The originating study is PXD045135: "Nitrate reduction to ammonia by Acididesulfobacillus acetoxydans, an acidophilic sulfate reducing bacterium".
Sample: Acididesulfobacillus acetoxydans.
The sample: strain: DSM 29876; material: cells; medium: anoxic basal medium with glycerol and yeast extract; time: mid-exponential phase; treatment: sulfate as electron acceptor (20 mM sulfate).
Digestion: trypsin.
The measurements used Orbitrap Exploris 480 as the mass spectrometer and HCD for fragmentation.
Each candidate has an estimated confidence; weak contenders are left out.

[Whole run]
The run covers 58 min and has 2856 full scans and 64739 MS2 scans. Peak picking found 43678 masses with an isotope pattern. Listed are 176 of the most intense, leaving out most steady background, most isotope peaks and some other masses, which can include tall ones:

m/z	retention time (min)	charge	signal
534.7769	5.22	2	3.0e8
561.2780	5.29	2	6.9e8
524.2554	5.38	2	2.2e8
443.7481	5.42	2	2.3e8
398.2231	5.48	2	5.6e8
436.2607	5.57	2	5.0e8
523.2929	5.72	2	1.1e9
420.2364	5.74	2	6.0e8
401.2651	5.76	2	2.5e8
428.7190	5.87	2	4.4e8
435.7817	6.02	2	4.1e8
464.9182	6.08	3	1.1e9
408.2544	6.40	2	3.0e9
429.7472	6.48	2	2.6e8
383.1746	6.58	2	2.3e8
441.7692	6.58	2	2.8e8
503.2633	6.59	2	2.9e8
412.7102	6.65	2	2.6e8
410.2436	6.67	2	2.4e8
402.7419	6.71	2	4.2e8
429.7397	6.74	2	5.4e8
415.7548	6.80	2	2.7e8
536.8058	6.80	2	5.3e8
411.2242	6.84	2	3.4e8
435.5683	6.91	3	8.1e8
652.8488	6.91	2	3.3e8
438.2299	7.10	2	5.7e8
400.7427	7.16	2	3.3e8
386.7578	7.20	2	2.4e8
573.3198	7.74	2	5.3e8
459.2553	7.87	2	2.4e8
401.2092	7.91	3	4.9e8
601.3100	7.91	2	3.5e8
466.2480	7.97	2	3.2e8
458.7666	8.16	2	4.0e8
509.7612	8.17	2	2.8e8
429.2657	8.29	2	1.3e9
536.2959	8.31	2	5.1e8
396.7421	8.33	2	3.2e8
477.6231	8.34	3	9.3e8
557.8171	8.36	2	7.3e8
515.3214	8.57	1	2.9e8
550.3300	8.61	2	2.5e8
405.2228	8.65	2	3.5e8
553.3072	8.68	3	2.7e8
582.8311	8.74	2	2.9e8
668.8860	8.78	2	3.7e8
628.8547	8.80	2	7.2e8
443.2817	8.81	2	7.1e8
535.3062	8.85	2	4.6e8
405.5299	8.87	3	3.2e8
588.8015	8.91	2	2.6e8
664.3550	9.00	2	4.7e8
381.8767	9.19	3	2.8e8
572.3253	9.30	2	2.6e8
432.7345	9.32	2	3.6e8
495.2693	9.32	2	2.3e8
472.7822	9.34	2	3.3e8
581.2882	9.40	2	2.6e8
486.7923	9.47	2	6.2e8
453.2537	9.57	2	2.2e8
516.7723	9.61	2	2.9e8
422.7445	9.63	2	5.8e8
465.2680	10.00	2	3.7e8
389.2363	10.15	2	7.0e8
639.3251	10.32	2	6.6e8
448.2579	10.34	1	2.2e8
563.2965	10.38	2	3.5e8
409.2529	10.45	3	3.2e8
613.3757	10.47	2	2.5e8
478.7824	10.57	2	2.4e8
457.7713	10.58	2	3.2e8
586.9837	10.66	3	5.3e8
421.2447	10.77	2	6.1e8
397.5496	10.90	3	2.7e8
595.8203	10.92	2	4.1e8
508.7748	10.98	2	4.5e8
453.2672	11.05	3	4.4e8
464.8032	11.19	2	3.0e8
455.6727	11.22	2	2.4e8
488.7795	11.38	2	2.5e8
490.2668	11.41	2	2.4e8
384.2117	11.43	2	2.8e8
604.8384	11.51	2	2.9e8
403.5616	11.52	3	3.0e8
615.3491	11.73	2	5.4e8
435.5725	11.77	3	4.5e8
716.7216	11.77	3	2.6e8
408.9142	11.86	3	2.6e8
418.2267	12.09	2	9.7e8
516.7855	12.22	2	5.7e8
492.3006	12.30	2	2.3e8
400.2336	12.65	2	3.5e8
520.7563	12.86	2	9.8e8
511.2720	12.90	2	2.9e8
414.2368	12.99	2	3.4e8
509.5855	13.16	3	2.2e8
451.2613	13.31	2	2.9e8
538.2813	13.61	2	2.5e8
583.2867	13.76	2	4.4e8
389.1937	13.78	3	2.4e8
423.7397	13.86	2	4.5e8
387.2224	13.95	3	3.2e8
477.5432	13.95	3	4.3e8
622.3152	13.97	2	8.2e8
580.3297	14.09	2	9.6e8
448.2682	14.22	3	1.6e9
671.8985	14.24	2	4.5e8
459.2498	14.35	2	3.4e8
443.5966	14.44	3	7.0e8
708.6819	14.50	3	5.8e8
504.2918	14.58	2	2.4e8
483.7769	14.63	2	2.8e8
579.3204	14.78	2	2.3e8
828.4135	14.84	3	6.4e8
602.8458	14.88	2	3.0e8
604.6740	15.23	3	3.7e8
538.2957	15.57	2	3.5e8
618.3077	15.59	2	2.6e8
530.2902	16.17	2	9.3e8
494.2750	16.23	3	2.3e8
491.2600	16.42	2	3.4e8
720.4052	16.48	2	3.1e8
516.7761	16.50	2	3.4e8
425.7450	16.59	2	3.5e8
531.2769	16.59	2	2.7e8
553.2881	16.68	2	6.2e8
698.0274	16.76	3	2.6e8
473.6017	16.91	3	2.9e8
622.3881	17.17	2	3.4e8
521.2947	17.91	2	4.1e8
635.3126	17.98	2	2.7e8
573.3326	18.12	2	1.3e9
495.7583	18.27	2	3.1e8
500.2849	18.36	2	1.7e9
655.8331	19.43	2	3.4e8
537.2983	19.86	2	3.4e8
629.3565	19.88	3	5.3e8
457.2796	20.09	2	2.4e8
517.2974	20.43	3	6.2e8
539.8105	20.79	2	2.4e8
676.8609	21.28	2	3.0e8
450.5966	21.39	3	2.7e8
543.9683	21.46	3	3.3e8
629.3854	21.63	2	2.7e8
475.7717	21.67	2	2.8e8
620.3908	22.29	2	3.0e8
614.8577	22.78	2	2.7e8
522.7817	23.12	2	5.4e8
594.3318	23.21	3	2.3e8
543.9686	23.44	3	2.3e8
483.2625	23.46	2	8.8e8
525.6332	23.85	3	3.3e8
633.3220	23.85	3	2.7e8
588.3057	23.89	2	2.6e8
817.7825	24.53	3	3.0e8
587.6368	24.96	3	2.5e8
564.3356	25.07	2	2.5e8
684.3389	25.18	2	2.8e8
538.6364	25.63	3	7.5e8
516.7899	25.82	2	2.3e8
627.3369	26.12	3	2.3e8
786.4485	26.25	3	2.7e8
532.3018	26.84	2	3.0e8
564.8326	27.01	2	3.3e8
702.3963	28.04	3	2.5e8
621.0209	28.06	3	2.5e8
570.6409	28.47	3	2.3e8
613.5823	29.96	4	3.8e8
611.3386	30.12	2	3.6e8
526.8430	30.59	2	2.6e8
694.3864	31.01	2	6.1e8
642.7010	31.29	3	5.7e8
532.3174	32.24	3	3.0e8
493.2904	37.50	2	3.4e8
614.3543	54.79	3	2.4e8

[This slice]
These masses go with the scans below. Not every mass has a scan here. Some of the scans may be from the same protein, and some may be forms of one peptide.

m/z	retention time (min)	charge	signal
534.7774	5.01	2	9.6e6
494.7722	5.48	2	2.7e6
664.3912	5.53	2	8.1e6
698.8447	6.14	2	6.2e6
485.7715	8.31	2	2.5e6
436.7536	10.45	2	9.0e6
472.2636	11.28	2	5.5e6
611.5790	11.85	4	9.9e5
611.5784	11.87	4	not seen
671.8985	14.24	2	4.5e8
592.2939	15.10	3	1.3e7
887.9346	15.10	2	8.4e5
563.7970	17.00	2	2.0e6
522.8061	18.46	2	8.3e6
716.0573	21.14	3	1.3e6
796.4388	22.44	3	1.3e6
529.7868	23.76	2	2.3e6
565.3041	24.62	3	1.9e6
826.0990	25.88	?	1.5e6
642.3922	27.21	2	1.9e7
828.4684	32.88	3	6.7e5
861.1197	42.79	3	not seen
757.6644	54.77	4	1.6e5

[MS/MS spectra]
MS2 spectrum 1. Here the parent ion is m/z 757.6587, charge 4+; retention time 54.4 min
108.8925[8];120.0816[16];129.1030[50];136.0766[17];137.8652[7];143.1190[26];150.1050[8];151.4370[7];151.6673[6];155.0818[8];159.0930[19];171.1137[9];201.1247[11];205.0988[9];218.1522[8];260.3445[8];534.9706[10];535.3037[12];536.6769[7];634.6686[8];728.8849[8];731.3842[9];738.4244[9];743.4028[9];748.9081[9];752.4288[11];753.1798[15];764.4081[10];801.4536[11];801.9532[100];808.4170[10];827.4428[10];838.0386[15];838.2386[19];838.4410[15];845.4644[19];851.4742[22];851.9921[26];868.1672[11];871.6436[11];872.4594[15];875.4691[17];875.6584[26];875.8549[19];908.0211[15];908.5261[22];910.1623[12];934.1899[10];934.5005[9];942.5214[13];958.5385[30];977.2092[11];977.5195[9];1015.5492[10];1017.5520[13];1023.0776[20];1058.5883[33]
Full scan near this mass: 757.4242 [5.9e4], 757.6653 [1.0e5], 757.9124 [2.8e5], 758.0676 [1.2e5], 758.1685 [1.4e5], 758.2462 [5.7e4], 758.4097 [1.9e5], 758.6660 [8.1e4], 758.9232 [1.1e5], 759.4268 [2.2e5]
Candidate: FGPYGGAYVAETLVPVLREVEKAYAEAK
Probability correct: 0.90
Assigned peaks:
* 218.1522 = y2+
* 801.9532 = y14++
* 534.9706 = y14+++
* 851.4742 = y15++
* 908.0211 = y16++
* 958.5385 = y17++
* 1023.0776 = y18++
* 1058.5883 = y19++
* 205.0988 = b2+
* 129.1030 = y1-H2O+
* 201.1247 = y2-NH3+
* 120.0816 = imm. F
* 136.0766 = imm. Y
* 535.3037 = y14+++ M+1
* 908.5261 = y16++ M+1

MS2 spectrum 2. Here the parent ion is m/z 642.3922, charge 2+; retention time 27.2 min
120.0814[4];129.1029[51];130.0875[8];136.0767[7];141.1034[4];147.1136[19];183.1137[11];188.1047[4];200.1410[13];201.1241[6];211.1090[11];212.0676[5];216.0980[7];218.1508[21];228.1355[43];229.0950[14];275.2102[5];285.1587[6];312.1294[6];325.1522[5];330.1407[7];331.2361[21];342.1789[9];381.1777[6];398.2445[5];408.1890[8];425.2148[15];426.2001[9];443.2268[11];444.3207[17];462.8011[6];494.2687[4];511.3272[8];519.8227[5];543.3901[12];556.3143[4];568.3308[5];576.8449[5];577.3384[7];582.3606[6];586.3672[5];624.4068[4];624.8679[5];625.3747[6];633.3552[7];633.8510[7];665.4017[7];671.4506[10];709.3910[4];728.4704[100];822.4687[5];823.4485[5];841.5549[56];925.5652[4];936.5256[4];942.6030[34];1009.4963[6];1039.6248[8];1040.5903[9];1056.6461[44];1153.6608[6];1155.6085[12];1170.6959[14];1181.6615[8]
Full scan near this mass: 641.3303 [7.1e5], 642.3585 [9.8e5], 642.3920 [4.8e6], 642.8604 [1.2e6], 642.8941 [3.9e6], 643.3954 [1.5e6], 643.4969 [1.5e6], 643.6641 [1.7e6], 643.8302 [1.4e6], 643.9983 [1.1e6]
Candidate: INNTLGQVLLAK
Probability correct: 0.99
Assigned peaks:
* 147.1136 = y1+
* 218.1508 = y2+
* 331.2361 = y3+
* 444.3207 = y4+
* 543.3901 = y5+
* 671.4506 = y6+
* 728.4704 = y7+
* 841.5549 = y8+
* 942.6030 = y9+
* 1056.6461 = y10+
* 1170.6959 = y11+
* 228.1355 = b2+
* 342.1789 = b3+
* 443.2268 = b4+
* 556.3143 = b5+
* 129.1029 = y1-H2O+
* 130.0875 = y1-NH3+
* 201.1241 = y2-NH3+
* 462.8011 = y9-H2O++
* 1039.6248 = y10-NH3+
* 519.8227 = y10-H2O++
* 1153.6608 = y11-NH3+
* 576.8449 = y11-H2O++
* 577.3384 = y11-NH3++
* 211.1090 = b2-NH3+
* 325.1522 = b3-NH3+
* 425.2148 = b4-H2O+
* 426.2001 = b4-NH3+
* 936.5256 = b9-NH3+
* 200.1410 = a2+
* 188.1047 = int(NT-CO)
* 216.0980 = int(NT)
* 229.0950 = int(NN)
* 285.1587 = int(GQV)
* 312.1294 = int(NNT-H2O)
* 330.1407 = int(NNT)
* 398.2445 = int(LGQV)

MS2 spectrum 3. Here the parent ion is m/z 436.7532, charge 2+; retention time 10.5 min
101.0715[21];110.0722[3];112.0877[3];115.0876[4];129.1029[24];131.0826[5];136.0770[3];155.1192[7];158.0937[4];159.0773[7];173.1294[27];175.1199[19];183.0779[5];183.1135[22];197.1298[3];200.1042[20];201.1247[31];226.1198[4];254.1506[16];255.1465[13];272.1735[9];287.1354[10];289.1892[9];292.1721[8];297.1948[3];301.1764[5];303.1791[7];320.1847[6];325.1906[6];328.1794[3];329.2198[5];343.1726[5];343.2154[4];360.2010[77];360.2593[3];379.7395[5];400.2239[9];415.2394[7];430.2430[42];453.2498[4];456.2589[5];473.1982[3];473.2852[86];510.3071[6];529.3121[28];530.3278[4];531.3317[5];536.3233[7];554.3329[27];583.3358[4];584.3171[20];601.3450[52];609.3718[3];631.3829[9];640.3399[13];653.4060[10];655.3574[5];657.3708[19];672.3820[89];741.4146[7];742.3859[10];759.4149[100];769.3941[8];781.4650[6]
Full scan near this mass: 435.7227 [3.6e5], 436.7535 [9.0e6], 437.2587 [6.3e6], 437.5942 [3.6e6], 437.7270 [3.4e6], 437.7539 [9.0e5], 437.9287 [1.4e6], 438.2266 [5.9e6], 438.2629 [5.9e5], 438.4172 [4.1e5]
Candidate: LSAQLGGAR
Probability correct: 0.99
Assigned peaks:
* 175.1199 = y1+
* 303.1791 = y3+
* 360.2010 = y4+
* 473.2852 = y5+
* 601.3450 = y6+
* 301.1764 = y6++
* 672.3820 = y7+
* 759.4149 = y8+
* 201.1247 = b2+
* 400.2239 = b4+
* 158.0937 = y1-NH3+
* 343.1726 = y4-NH3+
* 456.2589 = y5-NH3+
* 584.3171 = y6-NH3+
* 655.3574 = y7-NH3+
* 328.1794 = y7-NH3++
* 742.3859 = y8-NH3+
* 183.1135 = b2-H2O+
* 254.1506 = b3-H2O+
* 173.1294 = a2+
* 131.0826 = int(SA-CO)
* 159.0773 = int(SA)
* 200.1042 = int(AQ)
* 287.1354 = int(SAQ)
* 101.0715 = imm. Q
* 112.0877 = imm. R-NH3
Probably co-isolated: KTVPAGVQVSAPR [z=3] - y2+ 272.1735, b3+ 329.2198, y4+ 430.2430, y5+ 529.3121, b6+ 554.3329, b7+ 653.4060, y6+ 657.3708, b8+ 781.4650

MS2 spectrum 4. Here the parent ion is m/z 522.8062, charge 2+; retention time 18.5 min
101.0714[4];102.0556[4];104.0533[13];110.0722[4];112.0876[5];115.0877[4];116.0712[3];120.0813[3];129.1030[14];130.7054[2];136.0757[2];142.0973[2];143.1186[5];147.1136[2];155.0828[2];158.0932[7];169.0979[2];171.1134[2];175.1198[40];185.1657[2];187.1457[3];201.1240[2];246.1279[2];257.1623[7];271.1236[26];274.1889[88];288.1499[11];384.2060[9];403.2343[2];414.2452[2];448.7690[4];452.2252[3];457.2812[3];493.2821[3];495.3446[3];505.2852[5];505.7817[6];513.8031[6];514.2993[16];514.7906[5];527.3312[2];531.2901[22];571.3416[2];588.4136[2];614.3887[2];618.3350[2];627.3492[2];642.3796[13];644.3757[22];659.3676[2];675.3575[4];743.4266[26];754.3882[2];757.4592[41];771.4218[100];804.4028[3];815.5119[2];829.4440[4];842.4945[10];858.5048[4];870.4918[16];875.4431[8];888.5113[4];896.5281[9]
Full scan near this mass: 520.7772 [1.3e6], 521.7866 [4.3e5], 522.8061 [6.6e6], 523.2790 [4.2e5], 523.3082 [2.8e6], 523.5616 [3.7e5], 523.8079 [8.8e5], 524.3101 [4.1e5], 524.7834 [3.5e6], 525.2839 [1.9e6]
Candidate: MRLLGAEVR
Probability correct: 0.99
Assigned peaks:
* 175.1198 = y1+
* 274.1889 = y2+
* 403.2343 = y3+
* 531.2901 = y5+
* 644.3757 = y6+
* 757.4592 = y7+
* 457.2812 = y8++
* 288.1499 = b2+
* 571.3416 = b5+
* 642.3796 = b6+
* 771.4218 = b7+
* 870.4918 = b8+
* 158.0932 = y1-NH3+
* 257.1623 = y2-NH3+
* 627.3492 = y6-NH3+
* 896.5281 = y8-NH3+
* 448.7690 = y8-NH3++
* 271.1236 = b2-NH3+
* 384.2060 = b3-NH3+
* 754.3882 = b7-NH3+
* 743.4266 = a7+
* 842.4945 = a8+
* 513.8031 = parent-H2O++
* 143.1186 = int(LG-CO)
* 171.1134 = int(LG)
* 102.0556 = imm. E
* 104.0533 = imm. M
* 112.0876 = imm. R-NH3

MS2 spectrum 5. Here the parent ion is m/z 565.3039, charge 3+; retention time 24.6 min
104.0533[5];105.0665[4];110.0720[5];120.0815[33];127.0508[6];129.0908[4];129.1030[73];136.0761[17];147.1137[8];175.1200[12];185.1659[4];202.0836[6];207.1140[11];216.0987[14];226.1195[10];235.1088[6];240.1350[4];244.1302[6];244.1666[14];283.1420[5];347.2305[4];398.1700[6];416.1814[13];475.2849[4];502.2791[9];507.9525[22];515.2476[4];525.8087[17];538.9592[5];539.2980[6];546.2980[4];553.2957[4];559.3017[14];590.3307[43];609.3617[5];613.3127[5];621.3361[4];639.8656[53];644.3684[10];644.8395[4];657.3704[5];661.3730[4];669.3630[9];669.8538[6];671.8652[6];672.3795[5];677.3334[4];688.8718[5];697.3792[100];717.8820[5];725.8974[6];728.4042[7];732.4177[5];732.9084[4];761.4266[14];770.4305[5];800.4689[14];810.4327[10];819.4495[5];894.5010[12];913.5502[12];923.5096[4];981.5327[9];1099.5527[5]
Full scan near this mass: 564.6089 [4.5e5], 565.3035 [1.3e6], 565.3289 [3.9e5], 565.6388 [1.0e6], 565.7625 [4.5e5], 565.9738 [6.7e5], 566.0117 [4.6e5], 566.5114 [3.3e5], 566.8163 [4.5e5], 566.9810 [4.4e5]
Candidate: GDKDVETLSAYLARR
Probability correct: 0.99
Assigned peaks:
* 175.1200 = y1+
* 475.2849 = y8++
* 525.8087 = y9++
* 590.3307 = y10++
* 639.8656 = y11++
* 697.3792 = y12++
* 761.4266 = y13++
* 507.9525 = y13+++
* 546.2980 = y14+++
* 416.1814 = b4+
* 515.2476 = b5+
* 732.4177 = y6-NH3+
* 819.4495 = y7-NH3+
* 688.8718 = y12-NH3++
* 810.4327 = y14-NH3++
* 283.1420 = b3-H2O+
* 398.1700 = b4-H2O+
* 559.3017 = parent-H2O+++
* 207.1140 = int(AY-CO)
* 235.1088 = int(AY)
* 244.1302 = int(DK)
* 136.0761 = imm. Y

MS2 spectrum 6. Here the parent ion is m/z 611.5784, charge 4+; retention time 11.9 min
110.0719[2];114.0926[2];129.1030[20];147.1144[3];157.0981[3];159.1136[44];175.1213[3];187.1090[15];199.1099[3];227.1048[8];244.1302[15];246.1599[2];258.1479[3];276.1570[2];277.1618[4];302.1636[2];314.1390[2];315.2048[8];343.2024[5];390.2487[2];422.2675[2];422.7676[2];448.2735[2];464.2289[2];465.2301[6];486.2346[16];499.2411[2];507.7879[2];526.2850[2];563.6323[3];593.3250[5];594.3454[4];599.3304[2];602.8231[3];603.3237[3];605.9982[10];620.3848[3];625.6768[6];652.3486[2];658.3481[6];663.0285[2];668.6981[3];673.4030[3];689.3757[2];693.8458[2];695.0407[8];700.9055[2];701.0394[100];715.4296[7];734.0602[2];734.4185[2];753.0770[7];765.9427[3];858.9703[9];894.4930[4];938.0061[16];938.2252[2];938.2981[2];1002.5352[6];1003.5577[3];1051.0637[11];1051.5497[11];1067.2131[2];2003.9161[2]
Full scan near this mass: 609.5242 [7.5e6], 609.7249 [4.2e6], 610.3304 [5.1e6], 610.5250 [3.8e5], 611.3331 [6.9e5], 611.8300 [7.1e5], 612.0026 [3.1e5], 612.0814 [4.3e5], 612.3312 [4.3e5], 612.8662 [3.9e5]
Candidate: SVGVPESAGEKESLTEKGGLRGQK
Probability correct: 0.90
Assigned peaks:
* 147.1144 = y1+
* 715.4296 = y7+
* 422.2675 = y8++
* 765.9427 = y14++
* 858.9703 = y16++
* 894.4930 = y17++
* 938.0061 = y18++
* 625.6768 = y18+++
* 1002.5352 = y19++
* 668.6981 = y19+++
* 1051.0637 = y20++
* 701.0394 = y20+++
* 734.0602 = y21+++
* 753.0770 = y22+++
* 187.1090 = b2+
* 244.1302 = b3+
* 343.2024 = b4+
* 129.1030 = y1-H2O+
* 258.1479 = y2-NH3+
* 159.1136 = a2+
* 315.2048 = a4+
* 157.0981 = int(VG)
* 199.1099 = int(PE-CO)
* 227.1048 = int(PE)
* 314.1390 = int(PES)
* 422.7676 = y8++ M+1

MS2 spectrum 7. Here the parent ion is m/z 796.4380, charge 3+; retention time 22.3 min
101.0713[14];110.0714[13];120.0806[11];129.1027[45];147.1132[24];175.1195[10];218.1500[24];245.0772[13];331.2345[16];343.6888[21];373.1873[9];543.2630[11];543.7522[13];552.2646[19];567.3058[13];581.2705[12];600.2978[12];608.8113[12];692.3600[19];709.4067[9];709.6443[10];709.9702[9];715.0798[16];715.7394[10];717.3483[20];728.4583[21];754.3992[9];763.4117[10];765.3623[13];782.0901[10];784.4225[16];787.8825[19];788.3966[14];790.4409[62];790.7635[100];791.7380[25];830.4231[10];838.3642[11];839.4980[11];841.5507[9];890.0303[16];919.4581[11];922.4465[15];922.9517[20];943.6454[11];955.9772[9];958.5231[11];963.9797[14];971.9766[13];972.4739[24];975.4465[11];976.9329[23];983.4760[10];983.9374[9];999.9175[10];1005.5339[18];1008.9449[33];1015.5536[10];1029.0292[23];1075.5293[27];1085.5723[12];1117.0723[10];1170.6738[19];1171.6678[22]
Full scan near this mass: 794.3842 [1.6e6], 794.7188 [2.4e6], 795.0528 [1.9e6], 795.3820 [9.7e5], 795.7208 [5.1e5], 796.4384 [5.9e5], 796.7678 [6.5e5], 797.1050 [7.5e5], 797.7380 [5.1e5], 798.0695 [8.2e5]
Candidate: EDLNHTGAHKINN[Deamidated]TLGQVLLAK
Probability correct: 0.45
Close rivals: EDLNHTGAHKIN[Deamidated]NTLGQVLLAK - 0.40
Assigned peaks for the first candidate:
* 147.1132 = y1+
* 218.1500 = y2+
* 331.2345 = y3+
* 728.4583 = y7+
* 841.5507 = y8+
* 1171.6678 = y11+
* 839.4980 = y16++
* 958.5231 = y18++
* 1015.5536 = y19++
* 245.0772 = b2+
* 838.3642 = b8+
* 975.4465 = b9+
* 552.2646 = b10++
* 608.8113 = b11++
* 830.4231 = b15++
* 922.9517 = b17++
* 972.4739 = b18++
* 1029.0292 = b19++
* 1085.5723 = b20++
* 129.1027 = y1-H2O+
* 543.2630 = b10-H2O++
* 543.7522 = b10-NH3++
* 600.2978 = b11-NH3++
* 765.3623 = b14-NH3++
* 963.9797 = b18-NH3++
* 790.7635 = parent-NH3+++
* 101.0713 = imm. Q
* 110.0714 = imm. H

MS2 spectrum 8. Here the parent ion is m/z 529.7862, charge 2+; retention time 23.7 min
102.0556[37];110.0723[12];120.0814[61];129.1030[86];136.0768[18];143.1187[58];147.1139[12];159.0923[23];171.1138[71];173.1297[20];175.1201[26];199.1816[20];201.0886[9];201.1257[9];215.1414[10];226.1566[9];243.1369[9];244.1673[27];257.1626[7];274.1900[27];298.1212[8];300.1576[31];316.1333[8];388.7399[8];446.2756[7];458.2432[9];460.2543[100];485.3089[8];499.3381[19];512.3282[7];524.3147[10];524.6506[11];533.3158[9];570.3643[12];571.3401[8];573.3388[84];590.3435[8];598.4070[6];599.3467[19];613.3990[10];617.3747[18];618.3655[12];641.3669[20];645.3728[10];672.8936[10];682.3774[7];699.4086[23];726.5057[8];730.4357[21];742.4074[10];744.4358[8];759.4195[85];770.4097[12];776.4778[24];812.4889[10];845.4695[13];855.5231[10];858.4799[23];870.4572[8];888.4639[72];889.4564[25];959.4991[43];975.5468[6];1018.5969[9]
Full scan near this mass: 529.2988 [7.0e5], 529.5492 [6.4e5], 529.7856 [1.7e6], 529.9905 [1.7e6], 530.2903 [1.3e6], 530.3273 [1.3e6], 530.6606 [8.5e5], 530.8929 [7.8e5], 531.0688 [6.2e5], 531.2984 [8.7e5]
Candidate: VAEWIGEVR
Probability correct: 0.99
Assigned peaks:
* 175.1201 = y1+
* 274.1900 = y2+
* 460.2543 = y4+
* 573.3388 = y5+
* 759.4195 = y6+
* 888.4639 = y7+
* 959.4991 = y8+
* 171.1138 = b2+
* 300.1576 = b3+
* 257.1626 = y2-NH3+
* 870.4572 = y7-H2O+
* 143.1187 = a2+
* 201.0886 = int(AE)
* 298.1212 = int(EW-H2O)
* 316.1333 = int(EW)
* 102.0556 = imm. E
* 159.0923 = imm. W
Probably co-isolated: LRLEEEFGGEVEKVPVKR [z=4] - y4+ 499.3381, y5+ 598.4070, b5+ 641.3669, y6+ 726.5057, b6+ 770.4097

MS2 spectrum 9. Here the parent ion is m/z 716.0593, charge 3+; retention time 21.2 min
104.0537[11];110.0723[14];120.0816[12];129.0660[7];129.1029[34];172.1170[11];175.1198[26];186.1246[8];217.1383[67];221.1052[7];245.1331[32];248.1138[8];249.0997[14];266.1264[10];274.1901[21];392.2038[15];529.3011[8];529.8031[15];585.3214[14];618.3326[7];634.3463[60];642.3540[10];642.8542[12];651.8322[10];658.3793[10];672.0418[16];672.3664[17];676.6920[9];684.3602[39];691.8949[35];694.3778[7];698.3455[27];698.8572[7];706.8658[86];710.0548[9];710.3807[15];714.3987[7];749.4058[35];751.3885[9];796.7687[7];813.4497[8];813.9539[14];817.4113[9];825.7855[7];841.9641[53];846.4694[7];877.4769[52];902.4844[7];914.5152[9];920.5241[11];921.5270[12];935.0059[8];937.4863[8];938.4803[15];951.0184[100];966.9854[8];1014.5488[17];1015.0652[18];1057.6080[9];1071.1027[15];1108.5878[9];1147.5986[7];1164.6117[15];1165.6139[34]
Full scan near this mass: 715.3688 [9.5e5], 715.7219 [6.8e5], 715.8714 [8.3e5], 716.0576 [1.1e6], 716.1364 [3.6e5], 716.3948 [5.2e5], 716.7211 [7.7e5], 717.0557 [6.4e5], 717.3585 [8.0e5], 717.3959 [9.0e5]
Candidate: no peptide assigned

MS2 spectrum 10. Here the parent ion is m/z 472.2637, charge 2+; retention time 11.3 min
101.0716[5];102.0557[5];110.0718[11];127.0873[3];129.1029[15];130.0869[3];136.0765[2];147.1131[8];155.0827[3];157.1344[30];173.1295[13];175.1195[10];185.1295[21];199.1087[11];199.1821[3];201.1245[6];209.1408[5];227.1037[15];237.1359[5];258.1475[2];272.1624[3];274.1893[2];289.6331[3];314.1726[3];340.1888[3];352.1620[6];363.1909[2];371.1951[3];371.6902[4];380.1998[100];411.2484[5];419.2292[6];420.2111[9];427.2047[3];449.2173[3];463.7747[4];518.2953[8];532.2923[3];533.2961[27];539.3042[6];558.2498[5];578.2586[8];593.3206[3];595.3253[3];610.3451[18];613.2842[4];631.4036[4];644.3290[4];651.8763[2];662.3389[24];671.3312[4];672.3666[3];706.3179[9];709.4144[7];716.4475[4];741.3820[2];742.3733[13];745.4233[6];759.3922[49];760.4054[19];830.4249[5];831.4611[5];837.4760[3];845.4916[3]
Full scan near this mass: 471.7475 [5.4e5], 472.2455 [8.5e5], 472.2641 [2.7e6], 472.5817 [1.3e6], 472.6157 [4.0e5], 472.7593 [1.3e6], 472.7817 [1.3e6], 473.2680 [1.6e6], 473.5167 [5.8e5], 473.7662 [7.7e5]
Candidate: LAPELGSEK
Probability correct: 0.99
Assigned peaks:
* 147.1131 = y1+
* 363.1909 = y3+
* 420.2111 = y4+
* 533.2961 = y5+
* 662.3389 = y6+
* 759.3922 = y7+
* 380.1998 = y7++
* 830.4249 = y8+
* 185.1295 = b2+
* 129.1029 = y1-H2O+
* 130.0869 = y1-NH3+
* 258.1475 = y2-H2O+
* 644.3290 = y6-H2O+
* 741.3820 = y7-H2O+
* 371.1951 = y7-H2O++
* 371.6902 = y7-NH3++
* 157.1344 = a2+
* 199.1087 = int(PE-CO)
* 227.1037 = int(PE)
* 340.1888 = int(PEL)
* 613.2842 = int(PELGSE)
* 102.0557 = imm. E
Probably co-isolated: HVDPEQVAQHVR [z=3] - y1+ 175.1195, b2+ 237.1359, y2+ 274.1893, b3+ 352.1620, y3+ 411.2484, b4+ 449.2173, y4+ 539.3042, b5+ 578.2586, y5+ 610.3451, b6+ 706.3179, y6+ 709.4144, y7+ 837.4760

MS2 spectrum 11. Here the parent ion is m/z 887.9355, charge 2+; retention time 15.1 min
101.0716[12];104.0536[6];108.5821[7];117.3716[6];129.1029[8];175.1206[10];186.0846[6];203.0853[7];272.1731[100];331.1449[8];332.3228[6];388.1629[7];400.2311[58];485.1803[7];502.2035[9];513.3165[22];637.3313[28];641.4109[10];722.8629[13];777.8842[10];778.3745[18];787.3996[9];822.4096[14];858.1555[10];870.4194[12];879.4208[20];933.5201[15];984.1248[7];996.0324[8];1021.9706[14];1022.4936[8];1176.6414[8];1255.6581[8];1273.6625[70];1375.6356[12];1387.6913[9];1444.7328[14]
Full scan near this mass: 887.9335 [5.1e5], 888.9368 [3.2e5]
Candidate: MAQGNPNEYEKLPGAR
Probability correct: 0.99
Assigned peaks:
* 175.1206 = y1+
* 400.2311 = y4+
* 513.3165 = y5+
* 641.4109 = y6+
* 933.5201 = y8+
* 1273.6625 = y11+
* 637.3313 = y11++
* 1387.6913 = y12+
* 1444.7328 = y13+
* 722.8629 = y13++
* 822.4096 = y15++
* 203.0853 = b2+
* 331.1449 = b3+
* 388.1629 = b4+
* 502.2035 = b5+
* 1375.6356 = b12+
* 1255.6581 = y11-H2O+
* 777.8842 = y14-H2O++
* 778.3745 = y14-NH3++
* 485.1803 = b5-NH3+
* 879.4208 = parent-NH3++
* 101.0716 = imm. Q
* 104.0536 = imm. M

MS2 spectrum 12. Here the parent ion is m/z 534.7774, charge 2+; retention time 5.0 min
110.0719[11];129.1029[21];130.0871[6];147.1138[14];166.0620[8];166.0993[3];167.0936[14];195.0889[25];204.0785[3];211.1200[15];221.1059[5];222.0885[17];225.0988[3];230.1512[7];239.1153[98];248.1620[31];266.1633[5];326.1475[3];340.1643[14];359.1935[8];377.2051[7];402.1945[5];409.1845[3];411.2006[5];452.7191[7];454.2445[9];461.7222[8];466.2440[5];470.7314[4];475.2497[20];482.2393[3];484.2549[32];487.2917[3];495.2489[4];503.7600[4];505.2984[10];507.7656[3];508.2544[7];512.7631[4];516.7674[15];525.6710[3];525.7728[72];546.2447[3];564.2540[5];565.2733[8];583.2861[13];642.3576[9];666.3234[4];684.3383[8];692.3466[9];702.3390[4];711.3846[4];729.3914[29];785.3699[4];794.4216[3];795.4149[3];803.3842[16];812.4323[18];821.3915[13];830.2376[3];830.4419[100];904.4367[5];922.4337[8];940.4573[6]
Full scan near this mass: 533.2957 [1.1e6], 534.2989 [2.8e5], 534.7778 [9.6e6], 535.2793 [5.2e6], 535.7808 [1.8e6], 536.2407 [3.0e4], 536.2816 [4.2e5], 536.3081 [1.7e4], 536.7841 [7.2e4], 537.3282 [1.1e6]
Candidate: THTSHKETK
Probability correct: 0.99
Assigned peaks:
* 147.1138 = y1+
* 248.1620 = y2+
* 377.2051 = y3+
* 505.2984 = y4+
* 642.3576 = y5+
* 729.3914 = y6+
* 830.4419 = y7+
* 484.2549 = y8++
* 239.1153 = b2+
* 340.1643 = b3+
* 564.2540 = b5+
* 692.3466 = b6+
* 821.3915 = b7+
* 411.2006 = b7++
* 922.4337 = b8+
* 461.7222 = b8++
* 129.1029 = y1-H2O+
* 130.0871 = y1-NH3+
* 230.1512 = y2-H2O+
* 359.1935 = y3-H2O+
* 487.2917 = y4-H2O+
* 711.3846 = y6-H2O+
* 812.4323 = y7-H2O+
* 475.2497 = y8-H2O++
* 221.1059 = b2-H2O+
* 409.1845 = b4-H2O+
* 546.2447 = b5-H2O+
* 803.3842 = b7-H2O+
* 402.1945 = b7-H2O++
* 904.4367 = b8-H2O+
* 452.7191 = b8-H2O++
* 211.1200 = a2+
* 525.7728 = parent-H2O++
* 225.0988 = int(SH)
* 266.1633 = int(HK)
* 326.1475 = int(HTS)
* 454.2445 = int(TSHK)
* 482.2393 = int(SHKE)
* 110.0719 = imm. H

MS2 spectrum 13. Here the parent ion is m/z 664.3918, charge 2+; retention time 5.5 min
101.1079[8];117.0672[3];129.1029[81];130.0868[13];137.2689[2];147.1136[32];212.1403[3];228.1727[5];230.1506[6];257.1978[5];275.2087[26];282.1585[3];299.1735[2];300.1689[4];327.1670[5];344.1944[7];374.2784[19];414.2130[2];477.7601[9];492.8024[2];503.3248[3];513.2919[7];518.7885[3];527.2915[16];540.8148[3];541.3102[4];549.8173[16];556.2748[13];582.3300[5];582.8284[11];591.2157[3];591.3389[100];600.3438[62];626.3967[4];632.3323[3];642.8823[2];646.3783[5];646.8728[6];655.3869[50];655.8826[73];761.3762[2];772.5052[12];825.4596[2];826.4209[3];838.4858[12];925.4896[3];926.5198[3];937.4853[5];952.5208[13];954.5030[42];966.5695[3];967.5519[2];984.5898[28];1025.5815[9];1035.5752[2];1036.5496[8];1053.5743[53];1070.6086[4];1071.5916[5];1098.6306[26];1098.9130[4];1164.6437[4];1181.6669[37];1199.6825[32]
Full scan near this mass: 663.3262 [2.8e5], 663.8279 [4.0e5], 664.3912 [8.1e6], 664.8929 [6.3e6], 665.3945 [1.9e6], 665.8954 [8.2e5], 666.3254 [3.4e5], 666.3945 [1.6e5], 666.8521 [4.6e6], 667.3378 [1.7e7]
Candidate: KTNPDRLEVKK
Probability correct: 0.99
Assigned peaks:
* 147.1136 = y1+
* 275.2087 = y2+
* 374.2784 = y3+
* 503.3248 = y4+
* 772.5052 = y6+
* 984.5898 = y8+
* 492.8024 = y8++
* 1098.6306 = y9+
* 549.8173 = y9++
* 1199.6825 = y10+
* 600.3438 = y10++
* 230.1506 = b2+
* 344.1944 = b3+
* 556.2748 = b5+
* 825.4596 = b7+
* 954.5030 = b8+
* 477.7601 = b8++
* 1053.5743 = b9+
* 527.2915 = b9++
* 1181.6669 = b10+
* 591.3389 = b10++
* 129.1029 = y1-H2O+
* 130.0868 = y1-NH3+
* 257.1978 = y2-H2O+
* 966.5695 = y8-H2O+
* 967.5519 = y8-NH3+
* 540.8148 = y9-H2O++
* 541.3102 = y9-NH3++
* 212.1403 = b2-H2O+
* 327.1670 = b3-NH3+
* 937.4853 = b8-NH3+
* 1036.5496 = b9-NH3+
* 1164.6437 = b10-NH3+
* 582.3300 = b10-H2O++
* 582.8284 = b10-NH3++
* 101.1079 = a1+
* 1025.5815 = a9+
* 655.3869 = parent-H2O++
* 655.8826 = parent-NH3++
* 228.1727 = int(VK)

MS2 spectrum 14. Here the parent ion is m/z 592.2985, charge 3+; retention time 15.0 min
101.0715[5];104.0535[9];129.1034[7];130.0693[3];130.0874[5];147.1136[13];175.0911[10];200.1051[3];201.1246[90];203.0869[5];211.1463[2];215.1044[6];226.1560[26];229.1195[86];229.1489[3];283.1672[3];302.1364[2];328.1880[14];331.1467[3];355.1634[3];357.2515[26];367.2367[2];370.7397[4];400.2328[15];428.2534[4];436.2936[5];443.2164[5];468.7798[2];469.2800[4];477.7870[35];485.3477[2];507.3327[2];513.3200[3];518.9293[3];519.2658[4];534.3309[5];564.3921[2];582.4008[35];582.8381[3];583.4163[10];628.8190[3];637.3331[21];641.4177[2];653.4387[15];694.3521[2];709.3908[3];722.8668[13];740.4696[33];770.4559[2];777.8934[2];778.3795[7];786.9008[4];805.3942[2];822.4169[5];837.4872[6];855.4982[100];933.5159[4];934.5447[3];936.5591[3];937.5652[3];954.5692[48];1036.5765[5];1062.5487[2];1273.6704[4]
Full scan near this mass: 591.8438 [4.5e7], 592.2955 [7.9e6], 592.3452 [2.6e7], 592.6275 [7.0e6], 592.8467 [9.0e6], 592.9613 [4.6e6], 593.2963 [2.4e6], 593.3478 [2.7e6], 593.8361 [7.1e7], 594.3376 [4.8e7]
Same neutral mass as scan 11, in a different charge state and at about the same time. The peaks in common include scan 11's y4+, y5+, y6+, y8+, y11+, y11++, y13++ and y15++.
Candidate: MAQGNPNEYEKLPGAR
Probability correct: 0.90
Assigned peaks:
* 400.2328 = y4+
* 513.3200 = y5+
* 641.4177 = y6+
* 770.4559 = y7+
* 933.5159 = y8+
* 1062.5487 = y9+
* 1273.6704 = y11+
* 637.3331 = y11++
* 694.3521 = y12++
* 722.8668 = y13++
* 786.9008 = y14++
* 822.4169 = y15++
* 203.0869 = b2+
* 331.1467 = b3+
* 628.8190 = y11-NH3++
* 777.8934 = y14-H2O++
* 778.3795 = y14-NH3++
* 175.0911 = a2+
* 101.0715 = imm. Q
* 104.0535 = imm. M
Probably co-isolated: DLVDSAPKPIK [z=2] - y1+ 147.1136, b2+ 229.1195, b3+ 328.1880, y3+ 357.2515, b4+ 443.2164, y4+ 485.3477, y5+ 582.4008, y6+ 653.4387, y7+ 740.4696, y8+ 855.4982, y9+ 954.5692, b10+ 1036.5765

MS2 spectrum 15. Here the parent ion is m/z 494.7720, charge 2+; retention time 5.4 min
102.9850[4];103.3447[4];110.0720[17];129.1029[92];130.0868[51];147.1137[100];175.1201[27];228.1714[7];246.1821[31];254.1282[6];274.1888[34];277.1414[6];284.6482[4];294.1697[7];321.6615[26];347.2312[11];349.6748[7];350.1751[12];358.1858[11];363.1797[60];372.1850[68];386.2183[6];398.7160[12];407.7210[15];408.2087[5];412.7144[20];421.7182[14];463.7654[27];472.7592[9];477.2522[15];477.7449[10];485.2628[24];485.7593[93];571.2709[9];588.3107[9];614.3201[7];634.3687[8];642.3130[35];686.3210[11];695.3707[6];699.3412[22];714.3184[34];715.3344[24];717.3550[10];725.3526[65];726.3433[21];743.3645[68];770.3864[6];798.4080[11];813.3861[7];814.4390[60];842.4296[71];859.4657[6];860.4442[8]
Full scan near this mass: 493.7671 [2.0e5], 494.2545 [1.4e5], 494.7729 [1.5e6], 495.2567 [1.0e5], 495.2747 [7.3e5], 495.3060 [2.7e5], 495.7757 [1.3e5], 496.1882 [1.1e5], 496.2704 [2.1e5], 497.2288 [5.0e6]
Candidate: HRNYATVK
Probability correct: 0.99
Assigned peaks:
* 147.1137 = y1+
* 246.1821 = y2+
* 347.2312 = y3+
* 695.3707 = y6+
* 294.1697 = b2+
* 408.2087 = b3+
* 571.2709 = b4+
* 642.3130 = b5+
* 321.6615 = b5++
* 743.3645 = b6+
* 372.1850 = b6++
* 842.4296 = b7+
* 421.7182 = b7++
* 129.1029 = y1-H2O+
* 130.0868 = y1-NH3+
* 228.1714 = y2-H2O+
* 277.1414 = b2-NH3+
* 725.3526 = b6-H2O+
* 726.3433 = b6-NH3+
* 363.1797 = b6-H2O++
* 412.7144 = b7-H2O++
* 614.3201 = a5+
* 814.4390 = a7+
* 485.7593 = parent-H2O++
* 110.0720 = imm. H

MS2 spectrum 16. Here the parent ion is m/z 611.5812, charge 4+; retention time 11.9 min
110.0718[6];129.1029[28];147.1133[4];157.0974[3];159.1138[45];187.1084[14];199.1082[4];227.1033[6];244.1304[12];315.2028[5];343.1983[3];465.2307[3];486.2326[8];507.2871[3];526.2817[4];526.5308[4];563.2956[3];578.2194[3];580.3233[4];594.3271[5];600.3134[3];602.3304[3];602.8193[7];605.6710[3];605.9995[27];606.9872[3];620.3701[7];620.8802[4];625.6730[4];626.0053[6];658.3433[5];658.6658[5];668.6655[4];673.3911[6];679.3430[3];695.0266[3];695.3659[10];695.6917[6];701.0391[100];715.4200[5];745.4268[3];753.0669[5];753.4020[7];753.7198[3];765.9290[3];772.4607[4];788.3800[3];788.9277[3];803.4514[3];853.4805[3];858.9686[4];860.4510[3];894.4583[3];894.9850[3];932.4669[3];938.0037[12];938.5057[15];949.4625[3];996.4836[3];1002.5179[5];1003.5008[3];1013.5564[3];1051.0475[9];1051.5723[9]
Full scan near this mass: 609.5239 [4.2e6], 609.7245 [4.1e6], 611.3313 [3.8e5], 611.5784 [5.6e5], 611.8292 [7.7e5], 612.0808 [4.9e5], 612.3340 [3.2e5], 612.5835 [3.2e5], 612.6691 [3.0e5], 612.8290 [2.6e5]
The same precursor as scan 6 and at about the same time. The peaks in common include scan 6's y14++, y16++, y18++, y18+++, y19++, y20++, y20+++ and y22+++.
Candidate: SVGVPESAGEKESLTEKGGLRGQK
Probability correct: 0.90
Assigned peaks:
* 147.1133 = y1+
* 715.4200 = y7+
* 765.9290 = y14++
* 858.9686 = y16++
* 938.0037 = y18++
* 625.6730 = y18+++
* 1002.5179 = y19++
* 1051.0475 = y20++
* 701.0391 = y20+++
* 753.0669 = y22+++
* 187.1084 = b2+
* 244.1304 = b3+
* 343.1983 = b4+
* 129.1029 = y1-H2O+
* 159.1138 = a2+
* 315.2028 = a4+
* 157.0974 = int(VG)
* 199.1082 = int(PE-CO)
* 227.1033 = int(PE)
* 626.0053 = y18+++ M+1
* 753.4020 = y22+++ M+1
* 938.5057 = y18++ M+1

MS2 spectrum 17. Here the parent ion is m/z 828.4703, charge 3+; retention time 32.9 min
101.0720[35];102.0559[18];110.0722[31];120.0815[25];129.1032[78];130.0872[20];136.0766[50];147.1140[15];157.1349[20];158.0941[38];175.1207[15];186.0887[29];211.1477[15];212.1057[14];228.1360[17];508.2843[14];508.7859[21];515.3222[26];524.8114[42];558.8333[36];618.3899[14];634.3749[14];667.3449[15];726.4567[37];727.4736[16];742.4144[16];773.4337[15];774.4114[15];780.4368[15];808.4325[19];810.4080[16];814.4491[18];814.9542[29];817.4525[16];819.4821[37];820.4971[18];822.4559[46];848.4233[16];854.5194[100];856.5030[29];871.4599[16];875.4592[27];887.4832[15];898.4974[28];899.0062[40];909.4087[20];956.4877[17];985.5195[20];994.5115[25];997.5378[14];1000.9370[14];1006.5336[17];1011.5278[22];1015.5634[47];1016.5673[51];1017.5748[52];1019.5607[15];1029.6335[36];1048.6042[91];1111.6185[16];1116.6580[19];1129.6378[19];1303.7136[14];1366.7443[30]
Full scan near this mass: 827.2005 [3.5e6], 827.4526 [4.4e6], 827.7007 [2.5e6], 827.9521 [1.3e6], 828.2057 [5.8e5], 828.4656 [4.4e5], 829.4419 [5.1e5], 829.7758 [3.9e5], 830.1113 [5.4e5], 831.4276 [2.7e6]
Candidate: TRLELLQPTQADSPIGKFLAQR picked at isotope +1
Probability correct: 0.90
Assigned peaks:
* 175.1207 = y1+
* 634.3749 = y5+
* 819.4821 = y7+
* 1029.6335 = y9+
* 515.3222 = y9++
* 1116.6580 = y10+
* 558.8333 = y10++
* 814.9542 = y15++
* 726.4567 = b6+
* 854.5194 = b7+
* 1366.7443 = b12+
* 158.0941 = y1-NH3+
* 822.4559 = parent-NH3+++
* 101.0720 = imm. Q
* 102.0559 = imm. E
* 120.0815 = imm. F

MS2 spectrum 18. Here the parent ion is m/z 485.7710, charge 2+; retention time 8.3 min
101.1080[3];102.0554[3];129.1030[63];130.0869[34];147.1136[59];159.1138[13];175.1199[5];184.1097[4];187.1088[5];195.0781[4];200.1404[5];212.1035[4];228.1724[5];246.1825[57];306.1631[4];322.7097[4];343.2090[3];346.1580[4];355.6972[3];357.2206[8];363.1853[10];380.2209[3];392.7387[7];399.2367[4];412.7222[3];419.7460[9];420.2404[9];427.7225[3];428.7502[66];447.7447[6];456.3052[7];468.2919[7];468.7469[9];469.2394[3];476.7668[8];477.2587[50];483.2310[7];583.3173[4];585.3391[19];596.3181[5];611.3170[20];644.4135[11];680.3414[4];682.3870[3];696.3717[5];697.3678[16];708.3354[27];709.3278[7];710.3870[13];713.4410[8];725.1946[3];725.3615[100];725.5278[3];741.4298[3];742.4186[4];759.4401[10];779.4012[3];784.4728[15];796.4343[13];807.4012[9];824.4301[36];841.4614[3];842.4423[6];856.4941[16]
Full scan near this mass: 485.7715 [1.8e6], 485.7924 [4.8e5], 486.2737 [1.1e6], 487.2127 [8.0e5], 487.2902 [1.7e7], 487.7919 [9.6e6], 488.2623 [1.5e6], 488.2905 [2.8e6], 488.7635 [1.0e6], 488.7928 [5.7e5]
Against scan 13, this peptide measures about 357.24 Da lighter. Recurring here: that scan's y1+. Shifted by that mass, divided by the ion's charge: that scan's b10+ to 824.4301 (b7+ here), b10++ to 412.7222 (b7++ here).
Candidate: NPDRLEVK
Probability correct: 0.99
Assigned peaks:
* 147.1136 = y1+
* 246.1825 = y2+
* 644.4135 = y5+
* 322.7097 = y5++
* 759.4401 = y6+
* 380.2209 = y6++
* 856.4941 = y7+
* 428.7502 = y7++
* 212.1035 = b2+
* 483.2310 = b4+
* 596.3181 = b5+
* 725.3615 = b6+
* 363.1853 = b6++
* 824.4301 = b7+
* 412.7222 = b7++
* 129.1030 = y1-H2O+
* 130.0869 = y1-NH3+
* 228.1724 = y2-H2O+
* 741.4298 = y6-H2O+
* 742.4186 = y6-NH3+
* 419.7460 = y7-H2O++
* 420.2404 = y7-NH3++
* 195.0781 = b2-NH3+
* 708.3354 = b6-NH3+
* 807.4012 = b7-NH3+
* 184.1097 = a2+
* 697.3678 = a6+
* 796.4343 = a7+
* 476.7668 = parent-H2O++
* 477.2587 = parent-NH3++
* 399.2367 = int(RLE)
* 611.3170 = int(PDRLE)
* 710.3870 = int(PDRLEV)
* 101.1080 = imm. K
* 102.0554 = imm. E

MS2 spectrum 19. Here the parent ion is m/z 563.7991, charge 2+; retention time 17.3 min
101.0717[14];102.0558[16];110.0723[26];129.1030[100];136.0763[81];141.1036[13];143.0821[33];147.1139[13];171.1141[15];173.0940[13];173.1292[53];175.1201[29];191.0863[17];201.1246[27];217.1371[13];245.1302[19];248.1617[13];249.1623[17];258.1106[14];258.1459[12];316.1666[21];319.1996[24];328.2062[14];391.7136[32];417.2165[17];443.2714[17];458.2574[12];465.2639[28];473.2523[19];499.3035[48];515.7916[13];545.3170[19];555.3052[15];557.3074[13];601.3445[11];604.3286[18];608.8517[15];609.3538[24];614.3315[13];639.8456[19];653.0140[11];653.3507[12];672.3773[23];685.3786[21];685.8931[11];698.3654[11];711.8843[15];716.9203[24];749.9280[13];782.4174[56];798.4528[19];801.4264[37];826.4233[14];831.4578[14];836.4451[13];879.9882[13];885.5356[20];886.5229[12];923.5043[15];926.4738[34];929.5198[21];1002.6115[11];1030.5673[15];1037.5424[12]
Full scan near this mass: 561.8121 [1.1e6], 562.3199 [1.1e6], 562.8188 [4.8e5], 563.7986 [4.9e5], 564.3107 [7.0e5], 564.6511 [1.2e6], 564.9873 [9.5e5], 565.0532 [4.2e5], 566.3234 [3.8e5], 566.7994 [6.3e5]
Candidate: SLGSPADPLNR
Probability correct: 0.99
Assigned peaks:
* 175.1201 = y1+
* 499.3035 = y4+
* 614.3315 = y5+
* 782.4174 = y7+
* 391.7136 = y7++
* 926.4738 = y9+
* 201.1246 = b2+
* 258.1459 = b3+
* 173.1292 = a2+

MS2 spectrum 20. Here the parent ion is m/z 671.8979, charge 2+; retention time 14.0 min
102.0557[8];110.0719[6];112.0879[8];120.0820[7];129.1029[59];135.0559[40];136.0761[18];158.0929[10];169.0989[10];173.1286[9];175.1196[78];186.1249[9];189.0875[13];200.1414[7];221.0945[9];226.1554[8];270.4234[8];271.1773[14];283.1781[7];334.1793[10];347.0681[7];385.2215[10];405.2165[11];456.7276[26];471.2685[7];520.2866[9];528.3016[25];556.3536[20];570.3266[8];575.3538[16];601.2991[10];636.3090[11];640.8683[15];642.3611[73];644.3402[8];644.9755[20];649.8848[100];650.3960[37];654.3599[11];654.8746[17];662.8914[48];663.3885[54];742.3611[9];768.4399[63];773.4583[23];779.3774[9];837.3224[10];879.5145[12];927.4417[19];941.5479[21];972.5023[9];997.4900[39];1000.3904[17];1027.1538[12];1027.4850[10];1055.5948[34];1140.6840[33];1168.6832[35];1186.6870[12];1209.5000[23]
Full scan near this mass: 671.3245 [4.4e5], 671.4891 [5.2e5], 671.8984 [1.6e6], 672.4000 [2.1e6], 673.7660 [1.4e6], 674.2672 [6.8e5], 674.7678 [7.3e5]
Candidate: no confident match

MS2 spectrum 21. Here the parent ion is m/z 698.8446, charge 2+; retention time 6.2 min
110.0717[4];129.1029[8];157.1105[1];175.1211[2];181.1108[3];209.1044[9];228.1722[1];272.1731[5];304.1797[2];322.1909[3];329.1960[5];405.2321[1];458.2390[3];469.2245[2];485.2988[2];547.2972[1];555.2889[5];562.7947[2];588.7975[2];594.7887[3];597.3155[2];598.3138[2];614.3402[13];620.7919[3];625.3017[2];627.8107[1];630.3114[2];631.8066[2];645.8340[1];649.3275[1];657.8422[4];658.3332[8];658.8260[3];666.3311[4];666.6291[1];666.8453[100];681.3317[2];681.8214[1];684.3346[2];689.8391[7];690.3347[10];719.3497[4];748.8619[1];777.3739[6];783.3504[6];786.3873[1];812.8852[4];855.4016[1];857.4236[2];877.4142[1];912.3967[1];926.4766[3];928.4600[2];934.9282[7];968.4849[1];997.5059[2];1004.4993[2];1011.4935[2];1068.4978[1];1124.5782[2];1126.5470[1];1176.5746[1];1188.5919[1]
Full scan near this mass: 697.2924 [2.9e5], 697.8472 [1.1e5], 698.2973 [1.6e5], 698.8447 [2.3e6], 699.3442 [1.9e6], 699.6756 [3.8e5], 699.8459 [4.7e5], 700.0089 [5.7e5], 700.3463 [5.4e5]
Candidate: HALM[Oxidation]AAGDERPGR
Probability correct: 0.99
Assigned peaks:
* 175.1211 = y1+
* 329.1960 = y3+
* 485.2988 = y4+
* 614.3402 = y5+
* 786.3873 = y7+
* 857.4236 = y8+
* 928.4600 = y9+
* 1188.5919 = y11+
* 594.7887 = y11++
* 630.3114 = y12++
* 209.1044 = b2+
* 322.1909 = b3+
* 469.2245 = b4+
* 783.3504 = b8+
* 912.3967 = b9+
* 1068.4978 = b10+
* 157.1105 = y1-H2O+
* 597.3155 = y5-NH3+
* 562.7947 = y11-CH4SO++
* 598.3138 = y12-CH4SO++
* 304.1797 = b3-H2O+
* 719.3497 = b8-CH4SO+
* 1004.4993 = b10-CH4SO+
* 181.1108 = a2+
* 666.8453 = parent-CH4SO++
* 689.8391 = parent-H2O++
* 690.3347 = parent-NH3++
* 110.0717 = imm. H
Probably co-isolated: VKDEAGGGQGAEAGGKEPGEPR [z=3] - b2+ 228.1722, y2+ 272.1731, y4+ 458.2390, y5+ 555.2889, y6+ 684.3346, y9+ 926.4766, y10+ 997.5059

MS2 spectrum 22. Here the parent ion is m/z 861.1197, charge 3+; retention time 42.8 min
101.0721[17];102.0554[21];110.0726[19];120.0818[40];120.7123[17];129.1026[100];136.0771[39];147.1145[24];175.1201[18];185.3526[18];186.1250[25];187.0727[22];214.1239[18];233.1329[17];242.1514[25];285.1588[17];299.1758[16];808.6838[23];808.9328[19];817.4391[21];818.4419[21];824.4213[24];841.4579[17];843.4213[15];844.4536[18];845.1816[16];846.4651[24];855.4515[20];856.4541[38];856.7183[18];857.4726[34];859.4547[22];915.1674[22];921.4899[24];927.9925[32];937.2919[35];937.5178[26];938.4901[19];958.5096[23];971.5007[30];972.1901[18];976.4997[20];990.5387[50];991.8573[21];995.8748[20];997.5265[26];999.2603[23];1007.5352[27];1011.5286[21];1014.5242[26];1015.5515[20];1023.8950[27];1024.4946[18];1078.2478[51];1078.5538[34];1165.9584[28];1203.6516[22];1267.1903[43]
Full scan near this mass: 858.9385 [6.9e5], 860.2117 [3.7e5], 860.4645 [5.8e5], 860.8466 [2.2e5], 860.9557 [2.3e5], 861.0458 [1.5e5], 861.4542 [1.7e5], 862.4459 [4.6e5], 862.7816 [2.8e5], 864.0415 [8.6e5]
Candidate: not identified

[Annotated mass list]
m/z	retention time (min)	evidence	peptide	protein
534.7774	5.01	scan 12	THTSHKETK	rpmG
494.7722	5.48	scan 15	HRNYATVK	rpmG
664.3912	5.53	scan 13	KTNPDRLEVKK	rpmG
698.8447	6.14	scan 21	HALM[Oxidation]AAGDERPGR	trpB
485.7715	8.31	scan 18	NPDRLEVK	rpmG
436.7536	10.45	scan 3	LSAQLGGAR	trpB
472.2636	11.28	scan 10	LAPELGSEK	trpB
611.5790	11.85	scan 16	SVGVPESAGEKESLTEKGGLRGQK	trpB
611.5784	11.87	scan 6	SVGVPESAGEKESLTEKGGLRGQK	trpB
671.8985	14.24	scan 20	unlabelled	-
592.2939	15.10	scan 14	MAQGNPNEYEKLPGAR	dapB
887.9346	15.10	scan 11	MAQGNPNEYEKLPGAR	dapB
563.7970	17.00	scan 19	SLGSPADPLNR	Cytochrome b6 (A0A8S0X3C9)
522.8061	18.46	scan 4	MRLLGAEVR	trpB
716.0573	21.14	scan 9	unlabelled	-
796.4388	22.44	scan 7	EDLNHTGAHKINN[Deamidated]TLGQVLLAK (site uncertain)	trpB
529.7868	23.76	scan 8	VAEWIGEVR	dapB
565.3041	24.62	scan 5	GDKDVETLSAYLARR	trpB
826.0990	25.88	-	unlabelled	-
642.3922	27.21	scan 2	INNTLGQVLLAK	trpB
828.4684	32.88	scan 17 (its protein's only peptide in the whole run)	TRLELLQPTQADSPIGKFLAQR picked at isotope +1	Methylmalonyl-CoA epimerase (A0A8S0X5N3) (rests on one peptide)
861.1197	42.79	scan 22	unlabelled	-
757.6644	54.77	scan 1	FGPYGGAYVAETLVPVLREVEKAYAEAK	trpB

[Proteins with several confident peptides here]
- Scans 1, 2, 3, 4, 5, 6, 7, 10, 16 and 21: 9 peptides of Tryptophan synthase beta chain (trpB, A0A8S0VXM0). These scans cover residues 6-29, 39-79, 108-116, 122-143, 193-201, 405-413 and 423-437 of its 441 residues.
- Scans 8, 11 and 14: 2 peptides of 4-hydroxy-tetrahydrodipicolinate reductase (dapB, A0A8S0Y3X2). These scans cover residues 171-179 and 182-197 of its 267 residues.
- Scans 12, 13, 15 and 18: 4 peptides of Large ribosomal subunit protein bL33 (rpmG, A0A8S0XAM7). These scans cover residues 14-21, 24-34 and 41-49 of its 49 residues.